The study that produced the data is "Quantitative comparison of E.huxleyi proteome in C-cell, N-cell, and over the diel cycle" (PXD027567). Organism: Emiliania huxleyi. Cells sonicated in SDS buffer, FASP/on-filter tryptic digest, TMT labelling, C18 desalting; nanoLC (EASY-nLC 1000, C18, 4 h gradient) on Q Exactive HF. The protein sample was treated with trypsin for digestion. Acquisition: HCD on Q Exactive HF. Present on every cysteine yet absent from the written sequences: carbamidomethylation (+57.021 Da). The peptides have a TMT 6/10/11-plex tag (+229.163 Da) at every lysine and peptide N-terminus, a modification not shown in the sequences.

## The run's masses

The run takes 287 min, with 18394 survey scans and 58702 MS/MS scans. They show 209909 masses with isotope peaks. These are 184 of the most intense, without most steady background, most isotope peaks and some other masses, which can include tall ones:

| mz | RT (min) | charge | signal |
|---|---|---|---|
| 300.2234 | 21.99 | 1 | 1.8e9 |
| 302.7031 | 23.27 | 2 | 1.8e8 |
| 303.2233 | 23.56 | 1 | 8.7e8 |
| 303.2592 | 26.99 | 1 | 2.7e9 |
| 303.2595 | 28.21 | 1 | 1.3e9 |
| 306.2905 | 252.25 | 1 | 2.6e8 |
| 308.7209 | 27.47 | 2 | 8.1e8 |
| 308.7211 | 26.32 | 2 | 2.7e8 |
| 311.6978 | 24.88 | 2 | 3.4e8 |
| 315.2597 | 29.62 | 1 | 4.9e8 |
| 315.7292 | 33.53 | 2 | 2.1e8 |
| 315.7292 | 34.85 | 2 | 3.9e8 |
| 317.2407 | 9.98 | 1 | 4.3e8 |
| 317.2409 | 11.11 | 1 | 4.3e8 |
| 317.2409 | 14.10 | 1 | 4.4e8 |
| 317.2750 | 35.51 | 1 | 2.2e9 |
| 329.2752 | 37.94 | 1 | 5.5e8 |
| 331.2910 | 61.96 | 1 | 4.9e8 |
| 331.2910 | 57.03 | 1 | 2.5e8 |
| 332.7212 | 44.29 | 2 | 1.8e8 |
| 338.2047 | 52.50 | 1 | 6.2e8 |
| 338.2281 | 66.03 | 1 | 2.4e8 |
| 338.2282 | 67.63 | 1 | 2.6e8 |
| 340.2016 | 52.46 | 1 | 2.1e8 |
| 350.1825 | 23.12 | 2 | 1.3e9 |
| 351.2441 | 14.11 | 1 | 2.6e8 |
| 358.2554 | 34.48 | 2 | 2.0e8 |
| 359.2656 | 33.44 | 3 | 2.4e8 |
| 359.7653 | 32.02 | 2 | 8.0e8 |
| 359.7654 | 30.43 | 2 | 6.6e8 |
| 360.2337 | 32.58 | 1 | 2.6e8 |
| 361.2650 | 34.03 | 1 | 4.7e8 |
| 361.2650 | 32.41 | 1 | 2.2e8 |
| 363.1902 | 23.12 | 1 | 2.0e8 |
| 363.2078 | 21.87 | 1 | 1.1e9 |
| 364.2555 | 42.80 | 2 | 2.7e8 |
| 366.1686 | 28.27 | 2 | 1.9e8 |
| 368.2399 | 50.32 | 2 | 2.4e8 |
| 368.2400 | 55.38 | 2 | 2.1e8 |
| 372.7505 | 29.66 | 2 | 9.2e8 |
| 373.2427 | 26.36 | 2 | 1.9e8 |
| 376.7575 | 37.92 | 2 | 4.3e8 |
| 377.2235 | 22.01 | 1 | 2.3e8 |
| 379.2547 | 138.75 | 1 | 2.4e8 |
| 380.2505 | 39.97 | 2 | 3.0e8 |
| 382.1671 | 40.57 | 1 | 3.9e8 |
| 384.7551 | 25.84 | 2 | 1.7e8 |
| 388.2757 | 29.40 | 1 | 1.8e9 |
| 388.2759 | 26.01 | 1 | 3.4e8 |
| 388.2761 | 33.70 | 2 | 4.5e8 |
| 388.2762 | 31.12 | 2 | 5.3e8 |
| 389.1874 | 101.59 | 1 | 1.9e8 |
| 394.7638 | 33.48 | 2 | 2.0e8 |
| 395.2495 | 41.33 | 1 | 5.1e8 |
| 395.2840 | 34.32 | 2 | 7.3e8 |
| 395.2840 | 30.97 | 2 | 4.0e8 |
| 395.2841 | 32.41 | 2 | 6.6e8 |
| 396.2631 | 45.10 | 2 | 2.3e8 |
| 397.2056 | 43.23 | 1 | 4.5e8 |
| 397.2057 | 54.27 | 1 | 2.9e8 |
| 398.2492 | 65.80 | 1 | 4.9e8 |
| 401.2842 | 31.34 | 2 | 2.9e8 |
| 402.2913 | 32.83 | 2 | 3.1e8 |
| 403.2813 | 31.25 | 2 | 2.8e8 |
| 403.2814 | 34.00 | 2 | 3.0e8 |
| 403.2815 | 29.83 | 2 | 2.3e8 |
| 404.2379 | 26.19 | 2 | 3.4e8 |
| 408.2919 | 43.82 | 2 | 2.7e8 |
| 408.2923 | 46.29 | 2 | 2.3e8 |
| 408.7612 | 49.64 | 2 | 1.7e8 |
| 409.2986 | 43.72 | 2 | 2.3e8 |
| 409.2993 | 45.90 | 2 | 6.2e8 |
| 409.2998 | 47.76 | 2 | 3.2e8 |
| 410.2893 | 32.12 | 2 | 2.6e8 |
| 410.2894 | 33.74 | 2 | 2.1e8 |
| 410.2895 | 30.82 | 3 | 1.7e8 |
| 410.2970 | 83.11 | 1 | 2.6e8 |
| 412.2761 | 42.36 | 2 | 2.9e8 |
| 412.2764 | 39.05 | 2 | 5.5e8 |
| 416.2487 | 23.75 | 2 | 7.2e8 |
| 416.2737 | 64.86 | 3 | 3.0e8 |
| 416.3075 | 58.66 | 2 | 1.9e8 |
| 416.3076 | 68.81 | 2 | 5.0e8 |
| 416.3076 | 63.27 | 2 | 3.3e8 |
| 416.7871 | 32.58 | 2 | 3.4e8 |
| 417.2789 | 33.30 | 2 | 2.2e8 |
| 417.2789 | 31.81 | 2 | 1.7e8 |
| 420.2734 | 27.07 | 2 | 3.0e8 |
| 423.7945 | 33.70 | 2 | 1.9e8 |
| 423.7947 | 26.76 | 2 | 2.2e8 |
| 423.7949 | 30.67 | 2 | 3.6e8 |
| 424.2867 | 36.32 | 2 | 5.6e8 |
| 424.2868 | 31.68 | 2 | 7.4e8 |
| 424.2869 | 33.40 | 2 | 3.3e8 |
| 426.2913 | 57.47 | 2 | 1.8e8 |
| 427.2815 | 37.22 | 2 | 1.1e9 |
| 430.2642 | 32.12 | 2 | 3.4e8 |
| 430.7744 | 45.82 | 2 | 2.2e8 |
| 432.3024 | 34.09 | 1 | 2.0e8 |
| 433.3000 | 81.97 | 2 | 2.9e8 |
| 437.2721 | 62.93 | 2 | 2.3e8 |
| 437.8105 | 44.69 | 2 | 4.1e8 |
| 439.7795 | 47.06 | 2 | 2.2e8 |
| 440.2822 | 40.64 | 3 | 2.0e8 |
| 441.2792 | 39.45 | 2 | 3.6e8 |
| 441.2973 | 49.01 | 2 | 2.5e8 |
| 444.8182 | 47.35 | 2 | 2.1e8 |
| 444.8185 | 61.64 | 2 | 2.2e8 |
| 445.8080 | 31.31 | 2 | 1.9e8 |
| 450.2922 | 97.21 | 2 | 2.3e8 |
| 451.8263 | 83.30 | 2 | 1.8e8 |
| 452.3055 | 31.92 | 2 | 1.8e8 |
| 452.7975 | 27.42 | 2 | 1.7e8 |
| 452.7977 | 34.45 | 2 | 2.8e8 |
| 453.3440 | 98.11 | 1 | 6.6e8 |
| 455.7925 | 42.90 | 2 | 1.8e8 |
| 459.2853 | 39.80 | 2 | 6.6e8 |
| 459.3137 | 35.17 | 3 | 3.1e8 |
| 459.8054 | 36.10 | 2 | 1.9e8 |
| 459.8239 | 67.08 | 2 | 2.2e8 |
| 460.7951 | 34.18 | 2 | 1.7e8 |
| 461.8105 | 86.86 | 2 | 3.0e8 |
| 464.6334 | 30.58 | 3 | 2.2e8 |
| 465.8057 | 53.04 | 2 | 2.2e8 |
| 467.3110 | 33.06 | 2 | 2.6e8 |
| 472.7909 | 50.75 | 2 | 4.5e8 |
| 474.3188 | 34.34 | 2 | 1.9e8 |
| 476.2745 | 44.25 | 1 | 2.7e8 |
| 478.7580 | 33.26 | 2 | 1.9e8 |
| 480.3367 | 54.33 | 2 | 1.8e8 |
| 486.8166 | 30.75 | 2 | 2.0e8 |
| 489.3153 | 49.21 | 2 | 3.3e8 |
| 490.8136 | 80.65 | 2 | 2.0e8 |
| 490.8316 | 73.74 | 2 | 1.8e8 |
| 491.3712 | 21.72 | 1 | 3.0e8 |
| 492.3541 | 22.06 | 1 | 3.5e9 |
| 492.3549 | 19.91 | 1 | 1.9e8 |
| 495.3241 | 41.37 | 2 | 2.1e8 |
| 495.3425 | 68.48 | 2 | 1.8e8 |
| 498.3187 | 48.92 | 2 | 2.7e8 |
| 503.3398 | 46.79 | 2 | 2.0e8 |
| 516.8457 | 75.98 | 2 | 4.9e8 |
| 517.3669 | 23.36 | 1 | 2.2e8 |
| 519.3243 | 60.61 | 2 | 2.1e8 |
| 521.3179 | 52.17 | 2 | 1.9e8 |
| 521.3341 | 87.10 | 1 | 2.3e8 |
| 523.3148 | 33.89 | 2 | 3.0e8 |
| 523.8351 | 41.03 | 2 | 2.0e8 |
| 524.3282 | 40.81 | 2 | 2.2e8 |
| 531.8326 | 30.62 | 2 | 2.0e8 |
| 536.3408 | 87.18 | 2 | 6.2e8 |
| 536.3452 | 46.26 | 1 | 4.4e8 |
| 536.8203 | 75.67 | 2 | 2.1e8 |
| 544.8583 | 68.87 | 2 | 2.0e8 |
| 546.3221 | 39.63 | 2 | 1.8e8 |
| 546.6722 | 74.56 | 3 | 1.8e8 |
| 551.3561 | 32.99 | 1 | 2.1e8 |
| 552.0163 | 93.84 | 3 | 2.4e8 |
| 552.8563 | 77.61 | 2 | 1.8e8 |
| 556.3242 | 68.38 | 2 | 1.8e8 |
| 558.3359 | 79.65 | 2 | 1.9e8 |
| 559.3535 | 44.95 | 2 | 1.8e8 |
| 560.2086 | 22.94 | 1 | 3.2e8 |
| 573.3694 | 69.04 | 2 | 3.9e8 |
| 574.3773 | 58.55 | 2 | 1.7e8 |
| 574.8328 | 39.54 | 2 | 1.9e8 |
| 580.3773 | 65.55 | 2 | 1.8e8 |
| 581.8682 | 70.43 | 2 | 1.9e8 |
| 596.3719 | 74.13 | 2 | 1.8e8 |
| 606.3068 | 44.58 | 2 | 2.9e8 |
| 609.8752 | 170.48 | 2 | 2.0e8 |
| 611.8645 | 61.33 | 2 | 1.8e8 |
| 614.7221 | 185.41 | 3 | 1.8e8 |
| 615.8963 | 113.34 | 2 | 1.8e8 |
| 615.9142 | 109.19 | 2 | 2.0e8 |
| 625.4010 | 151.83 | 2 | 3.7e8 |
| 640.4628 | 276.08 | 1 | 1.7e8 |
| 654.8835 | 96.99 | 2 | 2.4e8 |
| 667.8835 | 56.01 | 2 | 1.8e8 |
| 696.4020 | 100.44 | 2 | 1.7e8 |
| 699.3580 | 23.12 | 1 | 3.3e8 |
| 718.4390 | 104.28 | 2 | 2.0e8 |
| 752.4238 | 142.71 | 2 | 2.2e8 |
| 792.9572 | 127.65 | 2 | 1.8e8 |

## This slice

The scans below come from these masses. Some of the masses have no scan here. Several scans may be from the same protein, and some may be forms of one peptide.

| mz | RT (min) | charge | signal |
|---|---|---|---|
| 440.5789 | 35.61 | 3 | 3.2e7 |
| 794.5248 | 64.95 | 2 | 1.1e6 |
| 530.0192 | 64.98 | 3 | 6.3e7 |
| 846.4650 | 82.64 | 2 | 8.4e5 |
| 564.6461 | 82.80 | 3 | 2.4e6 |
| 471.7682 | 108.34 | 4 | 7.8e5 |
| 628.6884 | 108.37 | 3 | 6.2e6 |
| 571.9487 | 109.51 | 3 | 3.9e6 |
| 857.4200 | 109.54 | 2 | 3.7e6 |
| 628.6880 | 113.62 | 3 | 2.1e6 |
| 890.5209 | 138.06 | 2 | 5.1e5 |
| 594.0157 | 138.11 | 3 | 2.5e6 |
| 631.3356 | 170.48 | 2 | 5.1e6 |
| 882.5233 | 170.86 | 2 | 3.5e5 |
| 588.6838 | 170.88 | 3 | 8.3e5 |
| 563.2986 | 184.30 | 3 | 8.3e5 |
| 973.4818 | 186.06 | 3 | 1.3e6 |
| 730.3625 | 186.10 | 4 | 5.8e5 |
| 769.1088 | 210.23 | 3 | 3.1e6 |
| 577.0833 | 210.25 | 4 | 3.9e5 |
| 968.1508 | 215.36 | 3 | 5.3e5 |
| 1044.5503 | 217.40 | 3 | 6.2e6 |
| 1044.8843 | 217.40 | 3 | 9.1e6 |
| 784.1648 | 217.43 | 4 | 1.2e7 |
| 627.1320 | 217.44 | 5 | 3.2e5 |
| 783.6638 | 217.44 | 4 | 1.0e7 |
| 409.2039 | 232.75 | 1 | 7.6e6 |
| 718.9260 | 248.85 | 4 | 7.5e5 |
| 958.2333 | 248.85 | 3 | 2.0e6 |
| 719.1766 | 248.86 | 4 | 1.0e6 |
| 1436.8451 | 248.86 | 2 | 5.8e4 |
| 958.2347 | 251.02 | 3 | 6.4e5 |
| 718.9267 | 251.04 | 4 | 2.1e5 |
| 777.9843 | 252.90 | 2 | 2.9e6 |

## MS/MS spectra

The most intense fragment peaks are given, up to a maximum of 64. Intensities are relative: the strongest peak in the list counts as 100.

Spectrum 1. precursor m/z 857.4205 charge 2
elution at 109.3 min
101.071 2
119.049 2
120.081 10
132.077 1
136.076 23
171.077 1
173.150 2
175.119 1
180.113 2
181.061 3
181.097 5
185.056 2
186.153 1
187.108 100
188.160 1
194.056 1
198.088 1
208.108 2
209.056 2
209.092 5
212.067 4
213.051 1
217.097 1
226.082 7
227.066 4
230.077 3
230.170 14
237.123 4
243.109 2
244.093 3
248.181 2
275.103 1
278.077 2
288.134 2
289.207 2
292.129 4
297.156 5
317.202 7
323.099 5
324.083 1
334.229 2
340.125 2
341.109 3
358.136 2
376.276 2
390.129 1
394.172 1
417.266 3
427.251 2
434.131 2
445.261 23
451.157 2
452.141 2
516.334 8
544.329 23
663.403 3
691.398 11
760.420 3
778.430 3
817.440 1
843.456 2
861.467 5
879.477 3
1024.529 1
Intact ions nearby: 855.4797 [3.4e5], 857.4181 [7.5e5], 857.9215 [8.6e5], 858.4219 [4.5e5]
Possible peptides:
* SQVFSTYQDNQPA, 0.99
Fragment matches: y2 (187.11), b3 (544.33), imm Y (136.08), b2 (445.26), cleaved tag (230.17), b4 (691.40), imm F (120.08), a3 (516.33), b1 (317.20), b6-H2O (861.47), y3-H2O (297.16), internal YQ (292.13), b5 (778.43), a2 (417.27), a4 (663.40), internal DN (230.08), internal QD (244.09), b6 (879.48), b5-H2O (760.42), imm Q (101.07), b2-H2O (427.25), internal NQ (243.11), a1 (289.21), internal QDN (358.14), b7-H2O (1024.53)

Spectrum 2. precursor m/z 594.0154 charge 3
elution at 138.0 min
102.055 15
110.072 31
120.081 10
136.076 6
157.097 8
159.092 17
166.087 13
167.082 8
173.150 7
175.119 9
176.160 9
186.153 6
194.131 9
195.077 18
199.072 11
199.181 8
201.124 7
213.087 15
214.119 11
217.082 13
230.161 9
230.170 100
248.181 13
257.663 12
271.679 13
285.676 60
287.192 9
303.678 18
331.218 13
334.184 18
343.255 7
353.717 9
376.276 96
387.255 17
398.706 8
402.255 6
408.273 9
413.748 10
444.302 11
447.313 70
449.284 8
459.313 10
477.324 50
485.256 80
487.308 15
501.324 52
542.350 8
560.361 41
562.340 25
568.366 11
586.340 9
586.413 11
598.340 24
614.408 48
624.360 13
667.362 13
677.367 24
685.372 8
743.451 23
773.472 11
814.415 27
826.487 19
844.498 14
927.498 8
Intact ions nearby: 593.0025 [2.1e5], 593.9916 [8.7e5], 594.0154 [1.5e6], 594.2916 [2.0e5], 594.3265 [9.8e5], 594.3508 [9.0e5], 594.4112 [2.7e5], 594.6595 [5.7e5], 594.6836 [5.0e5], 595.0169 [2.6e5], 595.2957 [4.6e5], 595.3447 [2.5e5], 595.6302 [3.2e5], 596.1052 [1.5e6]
Possible peptides:
* TLGIETVGGVM(ox)TK, 0.99
Fragment matches: cleaved tag (230.17), y1 (376.28), b3 (501.32), y2 (477.32), b4 (614.41), y3-CH4SO (560.36), b5 (743.45), b6-H2O (826.49), y3-H2O(2+) (303.68), imm E (102.06), b6 (844.50), b1 (331.22), y3 (624.36), a4 (586.41), y6-CH4SO (773.47), internal VGG (214.12), b2 (444.30), y2-H2O (459.31), y2-H2O(2+) (230.16)

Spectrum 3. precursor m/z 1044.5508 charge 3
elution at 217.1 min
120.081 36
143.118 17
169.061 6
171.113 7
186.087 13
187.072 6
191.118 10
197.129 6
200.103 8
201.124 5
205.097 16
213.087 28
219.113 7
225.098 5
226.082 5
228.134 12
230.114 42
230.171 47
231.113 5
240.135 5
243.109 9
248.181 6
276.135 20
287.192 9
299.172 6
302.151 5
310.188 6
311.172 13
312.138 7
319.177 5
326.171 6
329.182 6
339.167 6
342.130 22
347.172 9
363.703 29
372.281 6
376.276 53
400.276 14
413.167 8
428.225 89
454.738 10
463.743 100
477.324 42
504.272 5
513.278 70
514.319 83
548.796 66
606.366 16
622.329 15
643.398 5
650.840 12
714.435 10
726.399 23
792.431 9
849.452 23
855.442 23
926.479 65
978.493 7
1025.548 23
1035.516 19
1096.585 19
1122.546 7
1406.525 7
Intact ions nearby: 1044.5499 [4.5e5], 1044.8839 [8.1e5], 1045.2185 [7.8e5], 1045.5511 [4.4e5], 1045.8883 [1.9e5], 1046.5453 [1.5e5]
Possible peptides:
* GINPDEAVAFGAAVQGGILSGEGGEETK, 0.99
Fragment matches: b3 (514.32), b7 (926.48), y1 (376.28), cleaved tag (230.17), y2 (477.32), imm F (120.08), b6 (855.44), b5 (726.40), y6 (849.45), b8 (1025.55), internal PDE (342.13), internal AFG (276.14), y8 (1035.52), b9 (1096.59), y3 (606.37), b2 (400.28), internal GGI (228.13), y5 (792.43), internal QGG (243.11), b1 (287.19), internal AFGA (347.17), internal GAA (200.10), internal PDEA (413.17), y9 (1122.55), y7 (978.49), a2 (372.28), internal AVQ (299.17)

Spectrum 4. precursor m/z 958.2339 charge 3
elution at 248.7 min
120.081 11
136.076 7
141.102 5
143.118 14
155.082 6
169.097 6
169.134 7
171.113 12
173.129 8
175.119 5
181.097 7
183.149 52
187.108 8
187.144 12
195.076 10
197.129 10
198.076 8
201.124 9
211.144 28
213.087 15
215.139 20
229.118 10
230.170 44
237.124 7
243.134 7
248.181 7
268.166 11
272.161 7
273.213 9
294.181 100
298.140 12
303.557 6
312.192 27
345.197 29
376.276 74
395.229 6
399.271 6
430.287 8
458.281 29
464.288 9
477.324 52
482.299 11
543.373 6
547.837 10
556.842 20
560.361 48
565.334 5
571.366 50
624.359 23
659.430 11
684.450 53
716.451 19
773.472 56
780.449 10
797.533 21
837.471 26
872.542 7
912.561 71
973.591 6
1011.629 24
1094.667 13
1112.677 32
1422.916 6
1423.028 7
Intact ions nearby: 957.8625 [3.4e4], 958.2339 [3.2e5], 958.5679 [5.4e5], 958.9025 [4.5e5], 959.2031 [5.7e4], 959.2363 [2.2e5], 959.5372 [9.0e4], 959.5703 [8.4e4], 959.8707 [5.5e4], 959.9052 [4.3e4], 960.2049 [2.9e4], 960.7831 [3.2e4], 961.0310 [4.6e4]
Compared with scan 2, the neutral mass is about 1092.66 Da heavier. The peaks in common include scan 2's y1, y2 and y3.
Possible peptides:
* DLLLLDVTPLTLGIETVGGVM(ox)TK, 0.99
Fragment matches: internal TPL-H2O (294.18), y1 (376.28), b6 (912.56), y6-CH4SO (773.47), b4 (684.45), internal PL-CO (183.15), y2 (477.32), b3 (571.37), y3-CH4SO (560.36), cleaved tag (230.17), b8 (1112.68), b1 (345.20), b2 (458.28), internal PL (211.14), internal TPL (312.19), y6 (837.47), b7 (1011.63), y3 (624.36), b5 (797.53), internal LT (215.14), y5-CH4SO (716.45), internal LG-CO (143.12), b8-H2O (1094.67), internal LT-CO (187.14), internal LG (171.11), internal PLTLG (482.30), y4-CH4SO (659.43), internal LD (229.12), internal LT-H2O (197.13), y5 (780.45), internal VT (201.12), internal VT-CO (173.13), a2 (430.29), internal IE (243.13), internal TLG (272.16), y7-CH4SO (872.54), y8-CH4SO (973.59), a3 (543.37)

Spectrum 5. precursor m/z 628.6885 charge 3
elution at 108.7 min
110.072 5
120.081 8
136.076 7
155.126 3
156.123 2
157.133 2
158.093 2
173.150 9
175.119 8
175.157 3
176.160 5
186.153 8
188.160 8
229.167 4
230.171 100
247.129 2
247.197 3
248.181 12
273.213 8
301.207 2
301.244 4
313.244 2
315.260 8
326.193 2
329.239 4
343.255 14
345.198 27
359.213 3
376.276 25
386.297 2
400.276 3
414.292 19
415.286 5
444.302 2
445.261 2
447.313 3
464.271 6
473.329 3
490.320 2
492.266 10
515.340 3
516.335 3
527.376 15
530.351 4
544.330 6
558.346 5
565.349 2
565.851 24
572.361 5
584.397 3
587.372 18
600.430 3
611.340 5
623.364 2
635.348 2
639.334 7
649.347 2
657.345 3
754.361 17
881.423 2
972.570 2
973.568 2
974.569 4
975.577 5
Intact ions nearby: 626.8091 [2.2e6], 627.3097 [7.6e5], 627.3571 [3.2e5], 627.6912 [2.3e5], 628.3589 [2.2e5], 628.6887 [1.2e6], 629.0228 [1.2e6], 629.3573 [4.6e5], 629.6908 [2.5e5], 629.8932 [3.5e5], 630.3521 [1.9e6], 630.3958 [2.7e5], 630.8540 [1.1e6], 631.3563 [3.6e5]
Possible peptides:
* DFFN(deam)GKEPNK, 0.99
Fragment matches: cleaved tag (230.17), b1 (345.20), y1 (376.28), y6(2+) (565.85), y3 (587.37), b4 (754.36), b2 (492.27), imm F (120.08), b3 (639.33), a2 (464.27), internal GKE (544.33), a3 (611.34), y7(2+) (623.36), y2 (490.32), b7(2+) (649.35)

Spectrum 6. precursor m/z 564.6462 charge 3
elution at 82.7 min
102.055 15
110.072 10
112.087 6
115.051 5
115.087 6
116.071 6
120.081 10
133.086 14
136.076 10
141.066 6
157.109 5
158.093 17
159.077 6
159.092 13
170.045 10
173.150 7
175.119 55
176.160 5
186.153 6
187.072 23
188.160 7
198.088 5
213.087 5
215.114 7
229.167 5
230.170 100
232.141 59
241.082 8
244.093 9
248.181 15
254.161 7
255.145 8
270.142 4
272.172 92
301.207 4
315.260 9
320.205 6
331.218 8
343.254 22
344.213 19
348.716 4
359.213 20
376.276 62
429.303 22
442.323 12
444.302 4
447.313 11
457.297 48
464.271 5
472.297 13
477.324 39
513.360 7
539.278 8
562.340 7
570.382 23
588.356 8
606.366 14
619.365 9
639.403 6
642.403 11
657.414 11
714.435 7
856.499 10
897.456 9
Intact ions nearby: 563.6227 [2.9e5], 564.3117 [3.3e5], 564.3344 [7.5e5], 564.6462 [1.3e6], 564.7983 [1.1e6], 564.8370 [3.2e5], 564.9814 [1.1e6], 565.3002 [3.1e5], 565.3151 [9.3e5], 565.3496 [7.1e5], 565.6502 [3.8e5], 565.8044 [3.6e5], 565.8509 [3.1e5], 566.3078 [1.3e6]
Compared with scan 3, this peptide measures about 1439.71 Da lighter. The peaks in common include that scan's y1, y2 and y3.
Possible peptides:
* GGILSGEGGEETK, 0.99
Fragment matches: cleaved tag (230.17), y1 (376.28), b3 (457.30), y2 (477.32), b4 (570.38), a3 (429.30), b2 (344.21), imm E (102.06), y3 (606.37), b5 (657.41), internal GEG (244.09), y3-H2O (588.36), b6 (714.44), b5-H2O (639.40)

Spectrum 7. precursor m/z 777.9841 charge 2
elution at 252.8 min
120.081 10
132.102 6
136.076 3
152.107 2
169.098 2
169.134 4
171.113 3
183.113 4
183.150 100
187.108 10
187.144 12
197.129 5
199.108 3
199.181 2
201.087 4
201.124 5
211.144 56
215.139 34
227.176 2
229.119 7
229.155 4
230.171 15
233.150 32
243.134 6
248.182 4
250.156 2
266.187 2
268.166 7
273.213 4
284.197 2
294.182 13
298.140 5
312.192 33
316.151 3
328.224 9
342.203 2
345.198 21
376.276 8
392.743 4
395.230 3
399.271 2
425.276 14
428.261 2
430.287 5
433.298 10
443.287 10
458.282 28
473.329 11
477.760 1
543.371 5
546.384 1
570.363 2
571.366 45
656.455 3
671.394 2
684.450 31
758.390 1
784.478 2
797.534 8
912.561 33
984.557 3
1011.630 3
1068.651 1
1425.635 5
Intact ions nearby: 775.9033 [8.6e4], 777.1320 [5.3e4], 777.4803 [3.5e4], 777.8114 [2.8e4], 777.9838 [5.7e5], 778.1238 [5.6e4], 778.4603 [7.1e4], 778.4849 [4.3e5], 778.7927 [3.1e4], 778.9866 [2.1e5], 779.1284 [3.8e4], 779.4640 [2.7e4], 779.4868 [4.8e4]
Relative to scan 4, this peptide measures about 1317.73 Da lighter. Shared peaks include that scan's b1, b2, b3, b4, b5, b6 and b7.
Possible peptides:
* DLLLLDVTPLTL, 0.99
Fragment matches: internal PL-CO (183.15), internal PL (211.14), b3 (571.37), y2-H2O (215.14), b6 (912.56), internal TPL (312.19), y2 (233.15), b4 (684.45), b2 (458.28), b1 (345.20), cleaved tag (230.17), y4-H2O (425.28), internal TPL-H2O (294.18), y4 (443.29), y3-H2O (328.22), b5 (797.53), internal LD (229.12), y1 (132.10), a2 (430.29), internal VT (201.12), a3 (543.37), internal DVT-H2O (298.14), internal VT-H2O (183.11), internal TP-CO (171.11), internal DVT (316.15), a4 (656.46), internal TP (199.11), b7 (1011.63), internal LLD (342.20), internal LL-CO (199.18), internal LL (227.18)

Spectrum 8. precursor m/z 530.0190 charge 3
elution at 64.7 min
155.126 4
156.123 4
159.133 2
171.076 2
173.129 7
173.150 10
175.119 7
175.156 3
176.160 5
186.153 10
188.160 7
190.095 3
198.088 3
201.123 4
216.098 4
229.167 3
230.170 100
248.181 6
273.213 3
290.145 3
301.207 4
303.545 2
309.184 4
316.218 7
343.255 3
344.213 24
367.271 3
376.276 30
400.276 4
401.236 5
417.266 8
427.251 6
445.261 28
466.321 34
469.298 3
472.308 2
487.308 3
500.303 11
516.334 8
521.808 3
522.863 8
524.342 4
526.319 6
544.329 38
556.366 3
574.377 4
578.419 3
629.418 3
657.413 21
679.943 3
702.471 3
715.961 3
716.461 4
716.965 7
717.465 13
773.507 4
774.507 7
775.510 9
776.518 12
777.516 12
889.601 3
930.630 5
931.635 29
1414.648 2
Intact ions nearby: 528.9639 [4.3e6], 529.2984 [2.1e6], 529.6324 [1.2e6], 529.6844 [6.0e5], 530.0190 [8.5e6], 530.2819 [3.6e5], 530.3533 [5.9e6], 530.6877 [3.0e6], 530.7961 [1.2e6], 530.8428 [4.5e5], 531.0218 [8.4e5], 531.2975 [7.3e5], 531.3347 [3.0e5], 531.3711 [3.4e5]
Possible peptides:
* NTVIPTKK, 0.99
Fragment matches: cleaved tag (230.17), b3 (544.33), y4(2+) (466.32), y1 (376.28), y4 (931.64), b2 (445.26), b1 (344.21), b4 (657.41), y5(2+) (522.86), a2 (417.27), a3 (516.33), a1 (316.22), internal TV-CO (173.13), b2-H2O (427.25), b3-H2O (526.32), prec-NH3(3+) (524.34), internal TV (201.12), a4 (629.42), y2(2+) (367.27), internal PTK (556.37)

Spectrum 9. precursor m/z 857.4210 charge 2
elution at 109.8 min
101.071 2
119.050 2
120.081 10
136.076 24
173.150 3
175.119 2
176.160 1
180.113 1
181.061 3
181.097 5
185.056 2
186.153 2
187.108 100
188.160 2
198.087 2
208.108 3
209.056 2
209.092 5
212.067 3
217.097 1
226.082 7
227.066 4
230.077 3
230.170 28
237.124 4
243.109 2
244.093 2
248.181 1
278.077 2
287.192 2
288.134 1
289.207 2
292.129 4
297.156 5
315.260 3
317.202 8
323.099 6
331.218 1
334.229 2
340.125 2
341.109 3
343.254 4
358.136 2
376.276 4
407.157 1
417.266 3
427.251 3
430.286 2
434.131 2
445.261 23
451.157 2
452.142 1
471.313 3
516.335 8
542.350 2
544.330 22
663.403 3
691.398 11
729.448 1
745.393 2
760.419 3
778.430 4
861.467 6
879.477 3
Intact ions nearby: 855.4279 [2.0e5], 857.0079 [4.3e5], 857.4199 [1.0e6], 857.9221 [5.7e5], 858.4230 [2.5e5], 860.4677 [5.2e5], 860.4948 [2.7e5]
The same precursor as scan 1. The peaks in common include scan 1's b1, b2, b3, b4, b5, b6 and y2.
Possible peptides:
* SQVFSTYQDNQPA, 0.99
Fragment matches: y2 (187.11), cleaved tag (230.17), imm Y (136.08), b2 (445.26), b3 (544.33), b4 (691.40), imm F (120.08), b1 (317.20), a3 (516.34), b6-H2O (861.47), y3-H2O (297.16), internal YQ (292.13), b5 (778.43), b2-H2O (427.25), a2 (417.27), a4 (663.40), b5-H2O (760.42), internal DN (230.08), b6 (879.48), a1 (289.21), internal QD (244.09), internal NQ (243.11), imm Q (101.07), internal QDN (358.14), internal YQD (407.16)

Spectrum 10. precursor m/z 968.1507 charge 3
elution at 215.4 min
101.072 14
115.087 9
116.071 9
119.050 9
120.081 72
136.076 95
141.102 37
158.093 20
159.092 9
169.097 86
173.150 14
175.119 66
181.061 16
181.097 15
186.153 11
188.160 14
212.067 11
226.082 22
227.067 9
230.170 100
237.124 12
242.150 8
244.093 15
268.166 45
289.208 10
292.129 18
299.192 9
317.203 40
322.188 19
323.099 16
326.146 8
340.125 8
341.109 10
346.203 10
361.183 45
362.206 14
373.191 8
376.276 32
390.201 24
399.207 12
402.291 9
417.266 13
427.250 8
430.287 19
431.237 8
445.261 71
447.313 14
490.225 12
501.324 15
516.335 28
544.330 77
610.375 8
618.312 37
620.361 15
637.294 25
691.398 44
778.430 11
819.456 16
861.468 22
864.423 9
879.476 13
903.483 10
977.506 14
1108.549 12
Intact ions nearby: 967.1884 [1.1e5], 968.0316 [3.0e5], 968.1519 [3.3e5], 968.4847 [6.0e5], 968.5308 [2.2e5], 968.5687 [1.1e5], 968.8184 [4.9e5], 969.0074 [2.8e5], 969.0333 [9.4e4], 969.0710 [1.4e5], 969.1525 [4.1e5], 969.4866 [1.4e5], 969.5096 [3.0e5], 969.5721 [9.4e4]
Compared with scan 9, this peptide measures about 1188.60 Da heavier. Recurring here: scan 9's b1, b2, b3, b4, b5 and b6.
Possible peptides:
* SQVFSTYQDNQPAVMIQVFEGER, 0.99
Fragment matches: cleaved tag (230.17), imm Y (136.08), internal PA (169.10), b3 (544.33), imm F (120.08), b2 (445.26), y1 (175.12), y3 (361.18), internal PAV (268.17), b4 (691.40), b1 (317.20), internal PA-CO (141.10), a3 (516.34), y5 (637.29), b6-H2O (861.47), y1-NH3 (158.09), internal YQ (292.13), y3(2+) (181.10), internal QD (244.09), imm Q (101.07), y8 (977.51), a2 (417.27), b6 (879.48), y4 (490.23), y9 (1108.55), internal PAVM (399.21), b5 (778.43), a1 (289.21), y7 (864.42), internal MIQ (373.19), internal IQ (242.15), b2-H2O (427.25)

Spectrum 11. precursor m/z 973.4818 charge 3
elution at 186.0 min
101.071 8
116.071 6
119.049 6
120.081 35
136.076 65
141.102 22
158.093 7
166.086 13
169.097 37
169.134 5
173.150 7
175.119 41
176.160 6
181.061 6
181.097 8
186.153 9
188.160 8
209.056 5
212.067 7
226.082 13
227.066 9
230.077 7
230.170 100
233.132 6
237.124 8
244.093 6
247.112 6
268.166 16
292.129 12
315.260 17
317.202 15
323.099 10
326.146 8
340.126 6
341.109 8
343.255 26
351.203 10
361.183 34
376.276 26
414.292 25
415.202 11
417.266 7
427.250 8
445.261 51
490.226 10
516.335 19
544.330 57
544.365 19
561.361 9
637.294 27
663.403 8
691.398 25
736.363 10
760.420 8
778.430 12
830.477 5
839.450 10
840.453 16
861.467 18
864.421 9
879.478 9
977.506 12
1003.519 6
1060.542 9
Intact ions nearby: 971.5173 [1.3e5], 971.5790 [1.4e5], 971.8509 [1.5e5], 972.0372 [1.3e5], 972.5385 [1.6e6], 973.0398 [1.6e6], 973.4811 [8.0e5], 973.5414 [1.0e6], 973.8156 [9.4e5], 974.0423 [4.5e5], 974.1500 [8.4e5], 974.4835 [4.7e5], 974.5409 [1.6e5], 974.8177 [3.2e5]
Relative to scan 10, this peptide measures about 15.99 Da heavier. Shared peaks include that scan's b6, y1, y3, y3(2+), y4, y5, y7 and y8.
Possible peptides:
* SQVFSTYQDNQPAVM(ox)IQVFEGER, 0.99
Fragment matches: cleaved tag (230.17), imm Y (136.08), b3 (544.33), b2 (445.26), y1 (175.12), internal PA (169.10), imm F (120.08), y3 (361.18), y5 (637.29), b4 (691.40), internal PA-CO (141.10), a3 (516.34), b6-H2O (861.47), internal PAV (268.17), b1 (317.20), internal YQ (292.13), y8 (977.51), b5 (778.43), internal PAVM(ox) (415.20), y4 (490.23), y6 (736.36), y9-CH4SO (1060.54), b6 (879.48), y7 (864.42), b2-H2O (427.25), b5-H2O (760.42), a4 (663.40), y3(2+) (181.10), imm Q (101.07), y1-NH3 (158.09), internal DN (230.08), a2 (417.27), internal QD (244.09), internal VM(ox) (247.11)

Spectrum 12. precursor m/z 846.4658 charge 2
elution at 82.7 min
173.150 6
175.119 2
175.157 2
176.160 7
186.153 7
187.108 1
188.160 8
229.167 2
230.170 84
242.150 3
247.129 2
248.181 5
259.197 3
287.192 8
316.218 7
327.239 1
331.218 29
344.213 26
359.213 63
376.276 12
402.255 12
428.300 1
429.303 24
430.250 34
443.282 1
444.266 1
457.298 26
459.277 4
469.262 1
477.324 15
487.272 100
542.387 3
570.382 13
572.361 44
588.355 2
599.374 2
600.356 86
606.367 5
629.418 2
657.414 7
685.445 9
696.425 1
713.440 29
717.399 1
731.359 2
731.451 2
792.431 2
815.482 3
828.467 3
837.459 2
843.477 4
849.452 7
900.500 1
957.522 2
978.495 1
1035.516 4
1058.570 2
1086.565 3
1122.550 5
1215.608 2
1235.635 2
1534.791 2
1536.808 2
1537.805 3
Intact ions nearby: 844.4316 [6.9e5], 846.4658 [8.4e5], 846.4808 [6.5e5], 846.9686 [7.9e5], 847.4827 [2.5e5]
The same neutral mass as scan 6, in a different charge state and at about the same time. Shared peaks include scan 6's b2, b3, b4, b5, y1, y2 and y3.
Possible peptides:
* GGILSGEGGEETK, 0.99
Fragment matches: cleaved tag (230.17), b3 (457.30), b2 (344.21), a3 (429.30), y2 (477.32), b4 (570.38), y1 (376.28), b1 (287.19), b5 (657.41), y6 (849.45), a2 (316.22), y9 (1122.55), y3 (606.37), y8 (1035.52), b7 (843.48), b10 (1086.57), a4 (542.39), a1 (259.20), a7 (815.48), y10 (1235.64), b11 (1215.61), y5 (792.43), y3-H2O (588.36), prec-H2O(2+) (837.46), a5 (629.42), b9 (957.52), a10 (1058.57), y7 (978.50), b6-H2O (696.43), b8 (900.50), y4-H2O (717.40)

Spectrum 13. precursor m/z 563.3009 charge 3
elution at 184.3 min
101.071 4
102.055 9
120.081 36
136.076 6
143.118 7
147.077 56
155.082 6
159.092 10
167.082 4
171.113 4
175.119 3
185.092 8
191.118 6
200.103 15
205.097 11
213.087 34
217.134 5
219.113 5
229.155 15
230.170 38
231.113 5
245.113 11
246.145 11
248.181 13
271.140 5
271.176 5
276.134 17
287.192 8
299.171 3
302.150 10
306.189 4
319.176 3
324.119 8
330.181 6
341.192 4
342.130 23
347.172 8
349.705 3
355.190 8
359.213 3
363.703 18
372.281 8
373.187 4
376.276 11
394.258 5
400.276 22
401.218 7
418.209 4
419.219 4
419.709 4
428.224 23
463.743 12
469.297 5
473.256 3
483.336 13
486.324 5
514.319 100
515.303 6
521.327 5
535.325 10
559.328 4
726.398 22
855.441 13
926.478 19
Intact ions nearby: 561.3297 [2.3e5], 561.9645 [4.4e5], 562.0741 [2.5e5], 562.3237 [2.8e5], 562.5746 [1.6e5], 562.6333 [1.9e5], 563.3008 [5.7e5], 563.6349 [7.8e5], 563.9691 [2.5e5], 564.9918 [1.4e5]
Compared with scan 3, the neutral mass is about 1443.75 Da lighter. Recurring here: scan 3's b1, b2, b3, b5, b6 and b7.
Possible peptides:
* GINPDEAVAFGAAVQ, 0.99
Fragment matches: b3 (514.32), y1 (147.08), cleaved tag (230.17), imm F (120.08), internal PDE (342.13), b5 (726.40), b2 (400.28), b7 (926.48), internal AFG (276.13), internal GAA (200.10), b6 (855.44), y2 (246.15), imm E (102.06), a2 (372.28), b1 (287.19), internal PDE-H2O (324.12), internal AFGA (347.17), a3 (486.32), imm Q (101.07), y3-H2O (299.17)

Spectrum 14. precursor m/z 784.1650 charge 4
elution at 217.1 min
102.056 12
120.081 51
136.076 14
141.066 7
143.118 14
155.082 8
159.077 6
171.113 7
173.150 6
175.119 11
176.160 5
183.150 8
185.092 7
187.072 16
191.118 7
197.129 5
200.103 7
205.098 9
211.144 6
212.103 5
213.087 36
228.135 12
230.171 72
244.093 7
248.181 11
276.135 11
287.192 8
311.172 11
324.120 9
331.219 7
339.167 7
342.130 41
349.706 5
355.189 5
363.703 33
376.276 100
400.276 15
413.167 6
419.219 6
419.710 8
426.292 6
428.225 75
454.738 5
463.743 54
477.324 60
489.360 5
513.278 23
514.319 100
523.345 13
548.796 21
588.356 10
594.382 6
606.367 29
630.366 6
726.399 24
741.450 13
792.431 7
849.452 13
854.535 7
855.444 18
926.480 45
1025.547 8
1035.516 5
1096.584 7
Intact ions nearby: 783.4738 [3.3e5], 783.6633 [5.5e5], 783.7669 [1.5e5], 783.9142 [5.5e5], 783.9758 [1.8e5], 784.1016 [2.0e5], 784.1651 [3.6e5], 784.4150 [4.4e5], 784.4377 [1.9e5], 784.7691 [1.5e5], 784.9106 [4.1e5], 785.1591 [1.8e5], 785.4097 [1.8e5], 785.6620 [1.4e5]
Possible peptides:
* GINPDEAVAFGAAVQGGILSGEGGEETK via the M+2 peak, 0.99
Fragment matches: b3 (514.32), y1 (376.28), cleaved tag (230.17), y2 (477.32), imm F (120.08), b7 (926.48), internal PDE (342.13), internal PD (213.09), y3 (606.37), b5 (726.40), b6 (855.44), internal GE (187.07), b2 (400.28), internal AV-CO (143.12), y6 (849.45), imm E (102.06), internal IN (228.14), internal AFG (276.14), y3-H2O (588.36), internal FG (205.10), internal PDE-H2O (324.12), b8 (1025.55), b1 (287.19), internal AV (171.11), internal PD-CO (185.09), y5 (792.43), internal GAA (200.10), internal GEG (244.09), b9 (1096.58), internal PDEA (413.17), internal GE-CO (159.08), internal NP (212.10), y8 (1035.52)

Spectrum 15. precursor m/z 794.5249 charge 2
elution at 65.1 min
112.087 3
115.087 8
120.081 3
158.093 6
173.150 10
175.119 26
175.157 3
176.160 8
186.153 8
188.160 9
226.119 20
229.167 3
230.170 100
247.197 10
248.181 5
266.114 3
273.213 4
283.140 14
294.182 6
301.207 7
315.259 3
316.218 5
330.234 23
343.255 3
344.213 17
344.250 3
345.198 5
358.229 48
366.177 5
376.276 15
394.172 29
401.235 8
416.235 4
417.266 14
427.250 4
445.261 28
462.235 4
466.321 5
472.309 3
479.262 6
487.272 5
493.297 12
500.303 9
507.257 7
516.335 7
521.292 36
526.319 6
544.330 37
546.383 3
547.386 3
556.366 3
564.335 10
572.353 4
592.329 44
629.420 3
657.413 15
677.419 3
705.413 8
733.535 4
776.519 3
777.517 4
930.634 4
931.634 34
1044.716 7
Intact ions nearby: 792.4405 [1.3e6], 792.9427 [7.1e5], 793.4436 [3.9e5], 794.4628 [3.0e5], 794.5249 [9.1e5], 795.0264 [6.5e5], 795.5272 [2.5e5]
The same neutral mass as scan 8, in a different charge state and at about the same time. The peaks in common include scan 8's b1, b2, b3, b4, y1, y4 and y4(2+).
Possible peptides:
* NTVIPTKK, 0.99
Fragment matches: cleaved tag (230.17), b3 (544.33), y4 (931.63), b2 (445.26), b1 (344.21), y1 (376.28), b4 (657.41), a2 (417.27), a3 (516.34), y5 (1044.72), b3-H2O (526.32), y4(2+) (466.32), a1 (316.22), b2-H2O (427.25), y2 (733.54), a4 (629.42), internal PTK (556.37)

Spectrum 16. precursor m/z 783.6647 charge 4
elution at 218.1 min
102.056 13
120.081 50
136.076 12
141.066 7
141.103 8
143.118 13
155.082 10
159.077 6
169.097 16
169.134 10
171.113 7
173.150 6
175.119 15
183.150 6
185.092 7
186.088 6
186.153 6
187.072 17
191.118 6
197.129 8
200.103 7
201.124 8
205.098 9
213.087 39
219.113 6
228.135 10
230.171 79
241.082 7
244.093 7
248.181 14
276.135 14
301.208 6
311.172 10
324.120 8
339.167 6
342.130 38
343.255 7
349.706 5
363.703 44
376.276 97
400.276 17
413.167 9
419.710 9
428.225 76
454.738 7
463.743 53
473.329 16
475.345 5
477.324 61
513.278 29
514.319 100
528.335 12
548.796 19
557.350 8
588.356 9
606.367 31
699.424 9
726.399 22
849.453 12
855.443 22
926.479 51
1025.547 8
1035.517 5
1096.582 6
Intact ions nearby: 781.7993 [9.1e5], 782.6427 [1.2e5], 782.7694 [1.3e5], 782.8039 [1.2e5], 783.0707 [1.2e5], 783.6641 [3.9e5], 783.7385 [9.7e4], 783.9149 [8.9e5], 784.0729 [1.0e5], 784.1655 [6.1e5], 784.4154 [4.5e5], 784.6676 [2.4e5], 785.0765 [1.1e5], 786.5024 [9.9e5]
The same neutral mass as scan 3, in a different charge state. The peaks in common include scan 3's b7, b8, b9, y1, y2, y3, y6 and y8.
Possible peptides:
* GINPDEAVAFGAAVQGGILSGEGGEETK, 0.90
Fragment matches: b3 (514.32), y1 (376.28), cleaved tag (230.17), y2 (477.32), b7 (926.48), imm F (120.08), internal PDE (342.13), y3 (606.37), b6 (855.44), b5 (726.40), b2 (400.28), internal AFG (276.14), imm E (102.06), y6 (849.45), internal GGI (228.14), y3-H2O (588.36), internal PDEA (413.17), b8 (1025.55), internal PDE-H2O (324.12), internal GEG (244.09), internal GAA (200.10), b9 (1096.58), y8 (1035.52)

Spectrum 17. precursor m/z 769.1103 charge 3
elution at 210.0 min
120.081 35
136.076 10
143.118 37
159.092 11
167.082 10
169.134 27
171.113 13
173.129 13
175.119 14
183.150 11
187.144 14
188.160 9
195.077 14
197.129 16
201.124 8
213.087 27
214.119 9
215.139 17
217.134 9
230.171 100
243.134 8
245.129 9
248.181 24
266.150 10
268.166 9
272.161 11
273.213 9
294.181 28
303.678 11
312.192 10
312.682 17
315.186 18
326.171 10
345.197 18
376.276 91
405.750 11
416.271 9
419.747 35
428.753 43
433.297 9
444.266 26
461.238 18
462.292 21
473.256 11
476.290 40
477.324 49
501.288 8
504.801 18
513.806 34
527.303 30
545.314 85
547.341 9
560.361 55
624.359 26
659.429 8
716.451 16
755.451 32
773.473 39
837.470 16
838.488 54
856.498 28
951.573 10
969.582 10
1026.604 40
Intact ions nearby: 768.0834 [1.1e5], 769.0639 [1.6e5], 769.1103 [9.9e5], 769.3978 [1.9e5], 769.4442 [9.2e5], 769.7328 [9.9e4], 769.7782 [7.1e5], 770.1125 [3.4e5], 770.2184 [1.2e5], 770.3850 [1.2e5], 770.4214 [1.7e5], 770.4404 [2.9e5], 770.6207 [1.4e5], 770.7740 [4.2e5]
Relative to scan 2, this peptide measures about 525.28 Da heavier. Shared peaks include scan 2's y1, y2 and y3. Shifted by that mass: scan 2's b1 to 856.50 (b6 here), b2 to 969.58 (b7 here), b3 to 1026.60 (b8 here).
Possible peptides:
* DVTPLTLGIETVGGVM(ox)TK, 0.99
Fragment matches: cleaved tag (230.17), y1 (376.28), b3 (545.31), y3-CH4SO (560.36), b6-H2O (838.49), y2 (477.32), b8 (1026.60), y6-CH4SO (773.47), b5 (755.45), b3-H2O (527.30), b6 (856.50), internal TPL-H2O (294.18), b2 (444.27), y3 (624.36), b1 (345.20), y3(2+) (312.68), y6 (837.47), y5-CH4SO (716.45), internal TLG (272.16), y3-H2O(2+) (303.68), b7 (969.58), internal TPL (312.19), b7-H2O (951.57), internal VGG (214.12), a2 (416.27), y4-CH4SO (659.43)

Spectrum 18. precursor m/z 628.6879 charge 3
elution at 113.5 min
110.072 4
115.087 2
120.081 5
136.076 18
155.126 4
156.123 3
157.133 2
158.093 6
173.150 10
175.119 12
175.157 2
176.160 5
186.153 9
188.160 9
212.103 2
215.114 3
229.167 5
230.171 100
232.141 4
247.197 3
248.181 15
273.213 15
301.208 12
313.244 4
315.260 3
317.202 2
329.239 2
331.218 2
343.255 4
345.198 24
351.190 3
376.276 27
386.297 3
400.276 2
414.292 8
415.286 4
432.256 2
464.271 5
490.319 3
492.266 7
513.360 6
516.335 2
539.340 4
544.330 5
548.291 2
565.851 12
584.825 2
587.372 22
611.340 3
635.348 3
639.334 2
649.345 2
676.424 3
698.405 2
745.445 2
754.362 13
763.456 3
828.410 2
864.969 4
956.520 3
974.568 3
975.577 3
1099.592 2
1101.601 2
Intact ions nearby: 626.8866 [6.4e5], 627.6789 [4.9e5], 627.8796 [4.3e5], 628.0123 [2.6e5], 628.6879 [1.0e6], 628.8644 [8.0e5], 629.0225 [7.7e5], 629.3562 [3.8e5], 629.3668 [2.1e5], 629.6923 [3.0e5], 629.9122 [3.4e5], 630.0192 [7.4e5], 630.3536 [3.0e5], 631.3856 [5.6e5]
The same precursor as scan 5, but 5 min later. Recurring here: scan 5's b2, b3, b4, b7(2+), y1, y2, y3 and y6(2+).
Possible peptides:
* DFFN(deam)GKEPNK, 0.99
Fragment matches: cleaved tag (230.17), y1 (376.28), b1 (345.20), y3 (587.37), b4 (754.36), y6(2+) (565.85), b2 (492.27), imm F (120.08), internal GKE (544.33), a2 (464.27), y2 (490.32), a3 (611.34), b3 (639.33), b7(2+) (649.35), b6(2+) (584.83), y4-H2O (698.41), a1 (317.20)

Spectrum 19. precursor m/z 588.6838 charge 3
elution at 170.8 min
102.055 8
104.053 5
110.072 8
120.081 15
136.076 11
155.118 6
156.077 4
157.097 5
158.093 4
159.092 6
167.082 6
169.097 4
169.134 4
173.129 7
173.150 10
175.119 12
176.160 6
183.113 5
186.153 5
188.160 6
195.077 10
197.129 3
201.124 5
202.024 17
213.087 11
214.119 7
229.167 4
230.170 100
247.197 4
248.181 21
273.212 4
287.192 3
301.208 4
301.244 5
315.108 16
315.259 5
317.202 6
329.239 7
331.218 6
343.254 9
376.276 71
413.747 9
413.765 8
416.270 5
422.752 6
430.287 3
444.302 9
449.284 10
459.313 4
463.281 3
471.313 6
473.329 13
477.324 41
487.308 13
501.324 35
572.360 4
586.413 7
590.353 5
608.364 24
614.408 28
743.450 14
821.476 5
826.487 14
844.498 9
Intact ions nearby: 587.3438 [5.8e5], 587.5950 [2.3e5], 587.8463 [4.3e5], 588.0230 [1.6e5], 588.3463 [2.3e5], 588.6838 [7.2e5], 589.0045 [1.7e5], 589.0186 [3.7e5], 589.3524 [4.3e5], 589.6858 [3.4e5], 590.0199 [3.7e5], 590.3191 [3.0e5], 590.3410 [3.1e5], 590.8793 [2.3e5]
Compared with scan 2, this peptide measures about 15.99 Da lighter. The peaks in common include that scan's b1, b2, b3, b4, b5, b6, y1 and y2. Shifted by that mass: scan 2's y3 to 608.36.
Possible peptides:
* TLGIETVGGVMTK, 0.99
Fragment matches: cleaved tag (230.17), y1 (376.28), y2 (477.32), b3 (501.32), b4 (614.41), y3 (608.36), b6-H2O (826.49), b5 (743.45), a3 (473.33), b2 (444.30), b6 (844.50), imm E (102.06), a4 (586.41), internal VGG (214.12), b1 (331.22), y3-H2O (590.35), imm M (104.05), y6 (821.48), y2-H2O (459.31)

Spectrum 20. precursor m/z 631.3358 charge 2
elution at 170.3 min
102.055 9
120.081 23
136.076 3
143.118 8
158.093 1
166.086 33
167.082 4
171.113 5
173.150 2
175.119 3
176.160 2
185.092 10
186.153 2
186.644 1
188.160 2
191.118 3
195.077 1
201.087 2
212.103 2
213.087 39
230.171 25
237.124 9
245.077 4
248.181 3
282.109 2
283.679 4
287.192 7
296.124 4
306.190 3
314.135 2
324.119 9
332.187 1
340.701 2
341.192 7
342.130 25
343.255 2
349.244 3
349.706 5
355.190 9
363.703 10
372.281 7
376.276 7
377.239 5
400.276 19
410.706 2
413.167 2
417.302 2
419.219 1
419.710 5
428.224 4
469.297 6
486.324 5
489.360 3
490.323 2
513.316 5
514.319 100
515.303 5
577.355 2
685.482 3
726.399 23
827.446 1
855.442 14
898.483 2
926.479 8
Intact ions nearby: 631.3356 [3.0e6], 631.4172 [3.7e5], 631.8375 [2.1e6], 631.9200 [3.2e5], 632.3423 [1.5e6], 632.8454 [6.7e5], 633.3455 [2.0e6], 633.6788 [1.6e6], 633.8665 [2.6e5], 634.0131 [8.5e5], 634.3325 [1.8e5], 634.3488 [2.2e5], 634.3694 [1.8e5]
Compared with scan 13, the neutral mass is about 426.22 Da lighter. Shared peaks include scan 13's b1, b2, b3, b5, b6 and b7.
Possible peptides:
* GINPDEAVAF, 0.99
Fragment matches: b3 (514.32), internal PD (213.09), y1 (166.09), internal PDE (342.13), cleaved tag (230.17), b5 (726.40), imm F (120.08), b2 (400.28), b6 (855.44), internal PD-CO (185.09), y2 (237.12), imm E (102.06), internal PDE-H2O (324.12), b7 (926.48), internal AV-CO (143.12), b1 (287.19), a2 (372.28), a3 (486.32), internal AV (171.11), internal DE (245.08), internal PDEA (413.17), internal EA (201.09), a7 (898.48), internal NP (212.10), a6 (827.45)

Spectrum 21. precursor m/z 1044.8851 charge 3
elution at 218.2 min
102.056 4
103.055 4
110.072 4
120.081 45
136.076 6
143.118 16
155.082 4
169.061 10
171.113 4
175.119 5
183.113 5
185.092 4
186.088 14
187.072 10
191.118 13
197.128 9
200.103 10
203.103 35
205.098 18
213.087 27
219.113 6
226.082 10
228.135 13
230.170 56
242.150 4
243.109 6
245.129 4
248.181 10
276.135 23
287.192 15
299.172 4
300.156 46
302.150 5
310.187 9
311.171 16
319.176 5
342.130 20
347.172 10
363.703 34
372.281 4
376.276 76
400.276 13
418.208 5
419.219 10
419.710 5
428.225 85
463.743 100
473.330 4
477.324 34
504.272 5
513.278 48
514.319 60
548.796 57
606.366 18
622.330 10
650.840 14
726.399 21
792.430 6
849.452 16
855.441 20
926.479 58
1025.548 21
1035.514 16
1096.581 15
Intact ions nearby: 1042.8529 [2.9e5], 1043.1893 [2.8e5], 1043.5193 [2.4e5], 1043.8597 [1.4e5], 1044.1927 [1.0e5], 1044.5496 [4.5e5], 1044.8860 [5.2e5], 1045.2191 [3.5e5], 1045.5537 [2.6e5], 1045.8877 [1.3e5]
Possible peptides:
* GINPDEAVAFGAAVQGGILSGEGGEETK via the M+1 peak, 0.99
Fragment matches: y1 (376.28), b3 (514.32), b7 (926.48), cleaved tag (230.17), internal EAV (300.16), imm F (120.08), y2 (477.32), internal AFG (276.14), b5 (726.40), b8 (1025.55), b6 (855.44), internal PDE (342.13), y3 (606.37), y6 (849.45), y8 (1035.51), b9 (1096.58), b1 (287.19), b2 (400.28), internal GGI (228.14), internal GAA (200.10), internal AFGA (347.17), y5 (792.43), internal QGG (243.11), a2 (372.28), imm E (102.06), internal AVQ (299.17), internal AVA (242.15)

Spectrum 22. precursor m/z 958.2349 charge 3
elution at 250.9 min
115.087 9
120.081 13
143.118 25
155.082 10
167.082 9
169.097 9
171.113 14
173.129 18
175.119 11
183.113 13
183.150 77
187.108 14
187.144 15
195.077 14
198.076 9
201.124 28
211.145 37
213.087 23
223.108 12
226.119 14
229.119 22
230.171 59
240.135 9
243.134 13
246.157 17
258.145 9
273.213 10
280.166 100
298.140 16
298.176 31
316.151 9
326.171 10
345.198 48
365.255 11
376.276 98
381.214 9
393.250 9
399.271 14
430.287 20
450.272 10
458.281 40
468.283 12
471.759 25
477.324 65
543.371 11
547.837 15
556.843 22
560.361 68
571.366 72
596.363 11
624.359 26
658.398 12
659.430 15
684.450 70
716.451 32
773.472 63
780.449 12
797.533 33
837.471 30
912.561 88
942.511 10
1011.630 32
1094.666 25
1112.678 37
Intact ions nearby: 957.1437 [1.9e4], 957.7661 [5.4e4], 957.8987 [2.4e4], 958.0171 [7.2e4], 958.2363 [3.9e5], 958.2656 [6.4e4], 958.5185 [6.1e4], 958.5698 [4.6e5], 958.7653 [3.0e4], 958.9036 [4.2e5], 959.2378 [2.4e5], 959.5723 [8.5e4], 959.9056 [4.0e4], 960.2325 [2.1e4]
Same precursor as scan 4, but 2 min later. The peaks in common include scan 4's b6, b7, b8, y1, y2, y3, y5 and y6.
Possible peptides:
* DLLLLDVTPLTLGIETVGGVM(ox)TK, 0.99
Fragment matches: internal VTP-H2O (280.17), y1 (376.28), b6 (912.56), internal PL-CO (183.15), b3 (571.37), b4 (684.45), y3-CH4SO (560.36), y2 (477.32), y6-CH4SO (773.47), cleaved tag (230.17), b1 (345.20), b2 (458.28), internal PL (211.15), b8 (1112.68), b5 (797.53), y5-CH4SO (716.45), b7 (1011.63), internal VTP (298.18), y6 (837.47), internal VT (201.12), y3 (624.36), internal LG-CO (143.12), b8-H2O (1094.67), internal LD (229.12), a2 (430.29), internal VT-CO (173.13), internal DVT-H2O (298.14), y4-CH4SO (659.43), internal LG (171.11), internal VT-H2O (183.11), internal IE (243.13), y5 (780.45), a3 (543.37), internal TVG (258.15), internal TVG-H2O (240.14), internal DVT (316.15)

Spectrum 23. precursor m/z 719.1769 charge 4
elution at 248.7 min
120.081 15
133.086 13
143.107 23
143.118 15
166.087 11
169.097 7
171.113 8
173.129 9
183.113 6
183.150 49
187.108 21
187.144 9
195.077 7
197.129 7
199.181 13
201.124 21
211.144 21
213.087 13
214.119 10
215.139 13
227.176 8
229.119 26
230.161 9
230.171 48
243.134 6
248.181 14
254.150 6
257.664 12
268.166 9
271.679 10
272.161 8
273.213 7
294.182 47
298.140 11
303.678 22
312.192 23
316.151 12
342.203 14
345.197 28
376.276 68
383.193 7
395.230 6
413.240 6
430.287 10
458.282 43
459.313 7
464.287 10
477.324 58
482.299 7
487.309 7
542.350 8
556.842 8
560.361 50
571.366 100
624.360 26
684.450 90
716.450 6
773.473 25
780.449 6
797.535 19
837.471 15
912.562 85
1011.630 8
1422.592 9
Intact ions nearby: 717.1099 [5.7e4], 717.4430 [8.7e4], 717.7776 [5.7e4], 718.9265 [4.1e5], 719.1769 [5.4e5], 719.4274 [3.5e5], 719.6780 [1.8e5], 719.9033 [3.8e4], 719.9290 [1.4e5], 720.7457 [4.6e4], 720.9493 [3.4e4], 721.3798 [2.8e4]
Possible peptides:
* DLLLLDVTPLTLGIETVGGVM(ox)TK via the M+1 peak, 0.99
Fragment matches: b3 (571.37), b4 (684.45), b6 (912.56), y1 (376.28), y2 (477.32), y3-CH4SO (560.36), internal PL-CO (183.15), cleaved tag (230.17), internal TPL-H2O (294.18), b2 (458.28), b1 (345.20), internal LD (229.12), y3 (624.36), y6-CH4SO (773.47), internal TPL (312.19), y3-H2O(2+) (303.68), internal PL (211.14), internal VT (201.12), b5 (797.54), y6 (837.47), internal LG-CO (143.12), internal LLD (342.20), internal LT (215.14), internal LL-CO (199.18), internal DVT (316.15), internal DVT-H2O (298.14), internal VGG (214.12), a2 (430.29), y2-H2O(2+) (230.16), internal VT-CO (173.13), internal LT-CO (187.14), b7 (1011.63), internal LL (227.18), internal TLG (272.16), internal LG (171.11), y2-H2O (459.31), internal LT-H2O (197.13), internal PLTLG (482.30), y5-CH4SO (716.45), internal TPLT (413.24), internal IE (243.13), y5 (780.45), internal TLG-H2O (254.15), internal VT-H2O (183.11)

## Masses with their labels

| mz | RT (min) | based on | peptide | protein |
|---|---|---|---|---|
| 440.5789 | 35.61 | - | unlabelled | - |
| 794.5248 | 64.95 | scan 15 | NTVIPTKK | Heat shock protein 70 (R1F8P6) |
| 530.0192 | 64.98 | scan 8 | NTVIPTKK | Heat shock protein 70 (R1F8P6) |
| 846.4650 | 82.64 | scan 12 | GGILSGEGGEETK | Heat shock protein 70 (R1F8P6) |
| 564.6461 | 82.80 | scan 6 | GGILSGEGGEETK | Heat shock protein 70 (R1F8P6) |
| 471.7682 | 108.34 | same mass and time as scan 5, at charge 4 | DFFN(deam)GKEPNK | Heat shock protein 70 (R1F8P6) |
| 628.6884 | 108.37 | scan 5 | DFFN(deam)GKEPNK | Heat shock protein 70 (R1F8P6) |
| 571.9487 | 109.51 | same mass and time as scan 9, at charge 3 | SQVFSTYQDNQPA | Heat shock protein 70 (R1F8P6) |
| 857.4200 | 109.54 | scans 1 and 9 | SQVFSTYQDNQPA | Heat shock protein 70 (R1F8P6) |
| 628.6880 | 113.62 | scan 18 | DFFN(deam)GKEPNK | Heat shock protein 70 (R1F8P6) |
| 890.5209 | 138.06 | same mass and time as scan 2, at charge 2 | TLGIETVGGVM(ox)TK | Heat shock protein 70 (R1F8P6) |
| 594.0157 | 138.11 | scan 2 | TLGIETVGGVM(ox)TK | Heat shock protein 70 (R1F8P6) |
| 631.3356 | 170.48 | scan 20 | GINPDEAVAF | Heat shock protein 70 (R1F8P6) |
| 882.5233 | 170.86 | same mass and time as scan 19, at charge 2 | TLGIETVGGVMTK | Heat shock protein 70 (R1F8P6) |
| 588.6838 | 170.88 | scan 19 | TLGIETVGGVMTK | Heat shock protein 70 (R1F8P6) |
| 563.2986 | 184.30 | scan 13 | GINPDEAVAFGAAVQ | Heat shock protein 70 (R1F8P6) |
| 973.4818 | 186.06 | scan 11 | SQVFSTYQDNQPAVM(ox)IQVFEGER | Heat shock protein 70 (R1F8P6) |
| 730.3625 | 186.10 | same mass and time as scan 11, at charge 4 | SQVFSTYQDNQPAVM(ox)IQVFEGER | Heat shock protein 70 (R1F8P6) |
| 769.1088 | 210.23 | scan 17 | DVTPLTLGIETVGGVM(ox)TK | Heat shock protein 70 (R1F8P6) |
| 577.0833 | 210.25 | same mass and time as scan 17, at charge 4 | DVTPLTLGIETVGGVM(ox)TK | Heat shock protein 70 (R1F8P6) |
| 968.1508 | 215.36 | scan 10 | SQVFSTYQDNQPAVMIQVFEGER | Heat shock protein 70 (R1F8P6) |
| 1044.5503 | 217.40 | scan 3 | GINPDEAVAFGAAVQGGILSGEGGEETK | Heat shock protein 70 (R1F8P6) |
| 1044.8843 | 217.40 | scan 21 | GINPDEAVAFGAAVQGGILSGEGGEETK via the M+1 peak | Heat shock protein 70 (R1F8P6) |
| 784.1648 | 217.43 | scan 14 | GINPDEAVAFGAAVQGGILSGEGGEETK via the M+2 peak | Heat shock protein 70 (R1F8P6) |
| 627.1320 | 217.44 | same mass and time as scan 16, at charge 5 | GINPDEAVAFGAAVQGGILSGEGGEETK | Heat shock protein 70 (R1F8P6) |
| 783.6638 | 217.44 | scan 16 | GINPDEAVAFGAAVQGGILSGEGGEETK | Heat shock protein 70 (R1F8P6) |
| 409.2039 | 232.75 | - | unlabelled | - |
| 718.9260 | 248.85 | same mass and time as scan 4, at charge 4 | DLLLLDVTPLTLGIETVGGVM(ox)TK | Heat shock protein 70 (R1F8P6) |
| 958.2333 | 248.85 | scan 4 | DLLLLDVTPLTLGIETVGGVM(ox)TK | Heat shock protein 70 (R1F8P6) |
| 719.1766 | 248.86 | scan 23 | DLLLLDVTPLTLGIETVGGVM(ox)TK via the M+1 peak | Heat shock protein 70 (R1F8P6) |
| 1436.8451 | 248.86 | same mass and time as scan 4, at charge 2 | DLLLLDVTPLTLGIETVGGVM(ox)TK | Heat shock protein 70 (R1F8P6) |
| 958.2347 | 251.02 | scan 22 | DLLLLDVTPLTLGIETVGGVM(ox)TK | Heat shock protein 70 (R1F8P6) |
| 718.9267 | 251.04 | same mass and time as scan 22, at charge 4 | DLLLLDVTPLTLGIETVGGVM(ox)TK | Heat shock protein 70 (R1F8P6) |
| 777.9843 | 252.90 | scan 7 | DLLLLDVTPLTL | Heat shock protein 70 (R1F8P6) |

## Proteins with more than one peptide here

- Scans 1, 2, 3, 4, 5, 6, 7, 8, 9, 10, 11, 12, 13, 14, 15, 16, 17, 18, 19, 20, 21, 22 and 23: 12 peptides of Heat shock protein 70 (EMIHUDRAFT_442092, R1F8P6). These scans cover residues 371-431 and 436-466 of its 657 residues.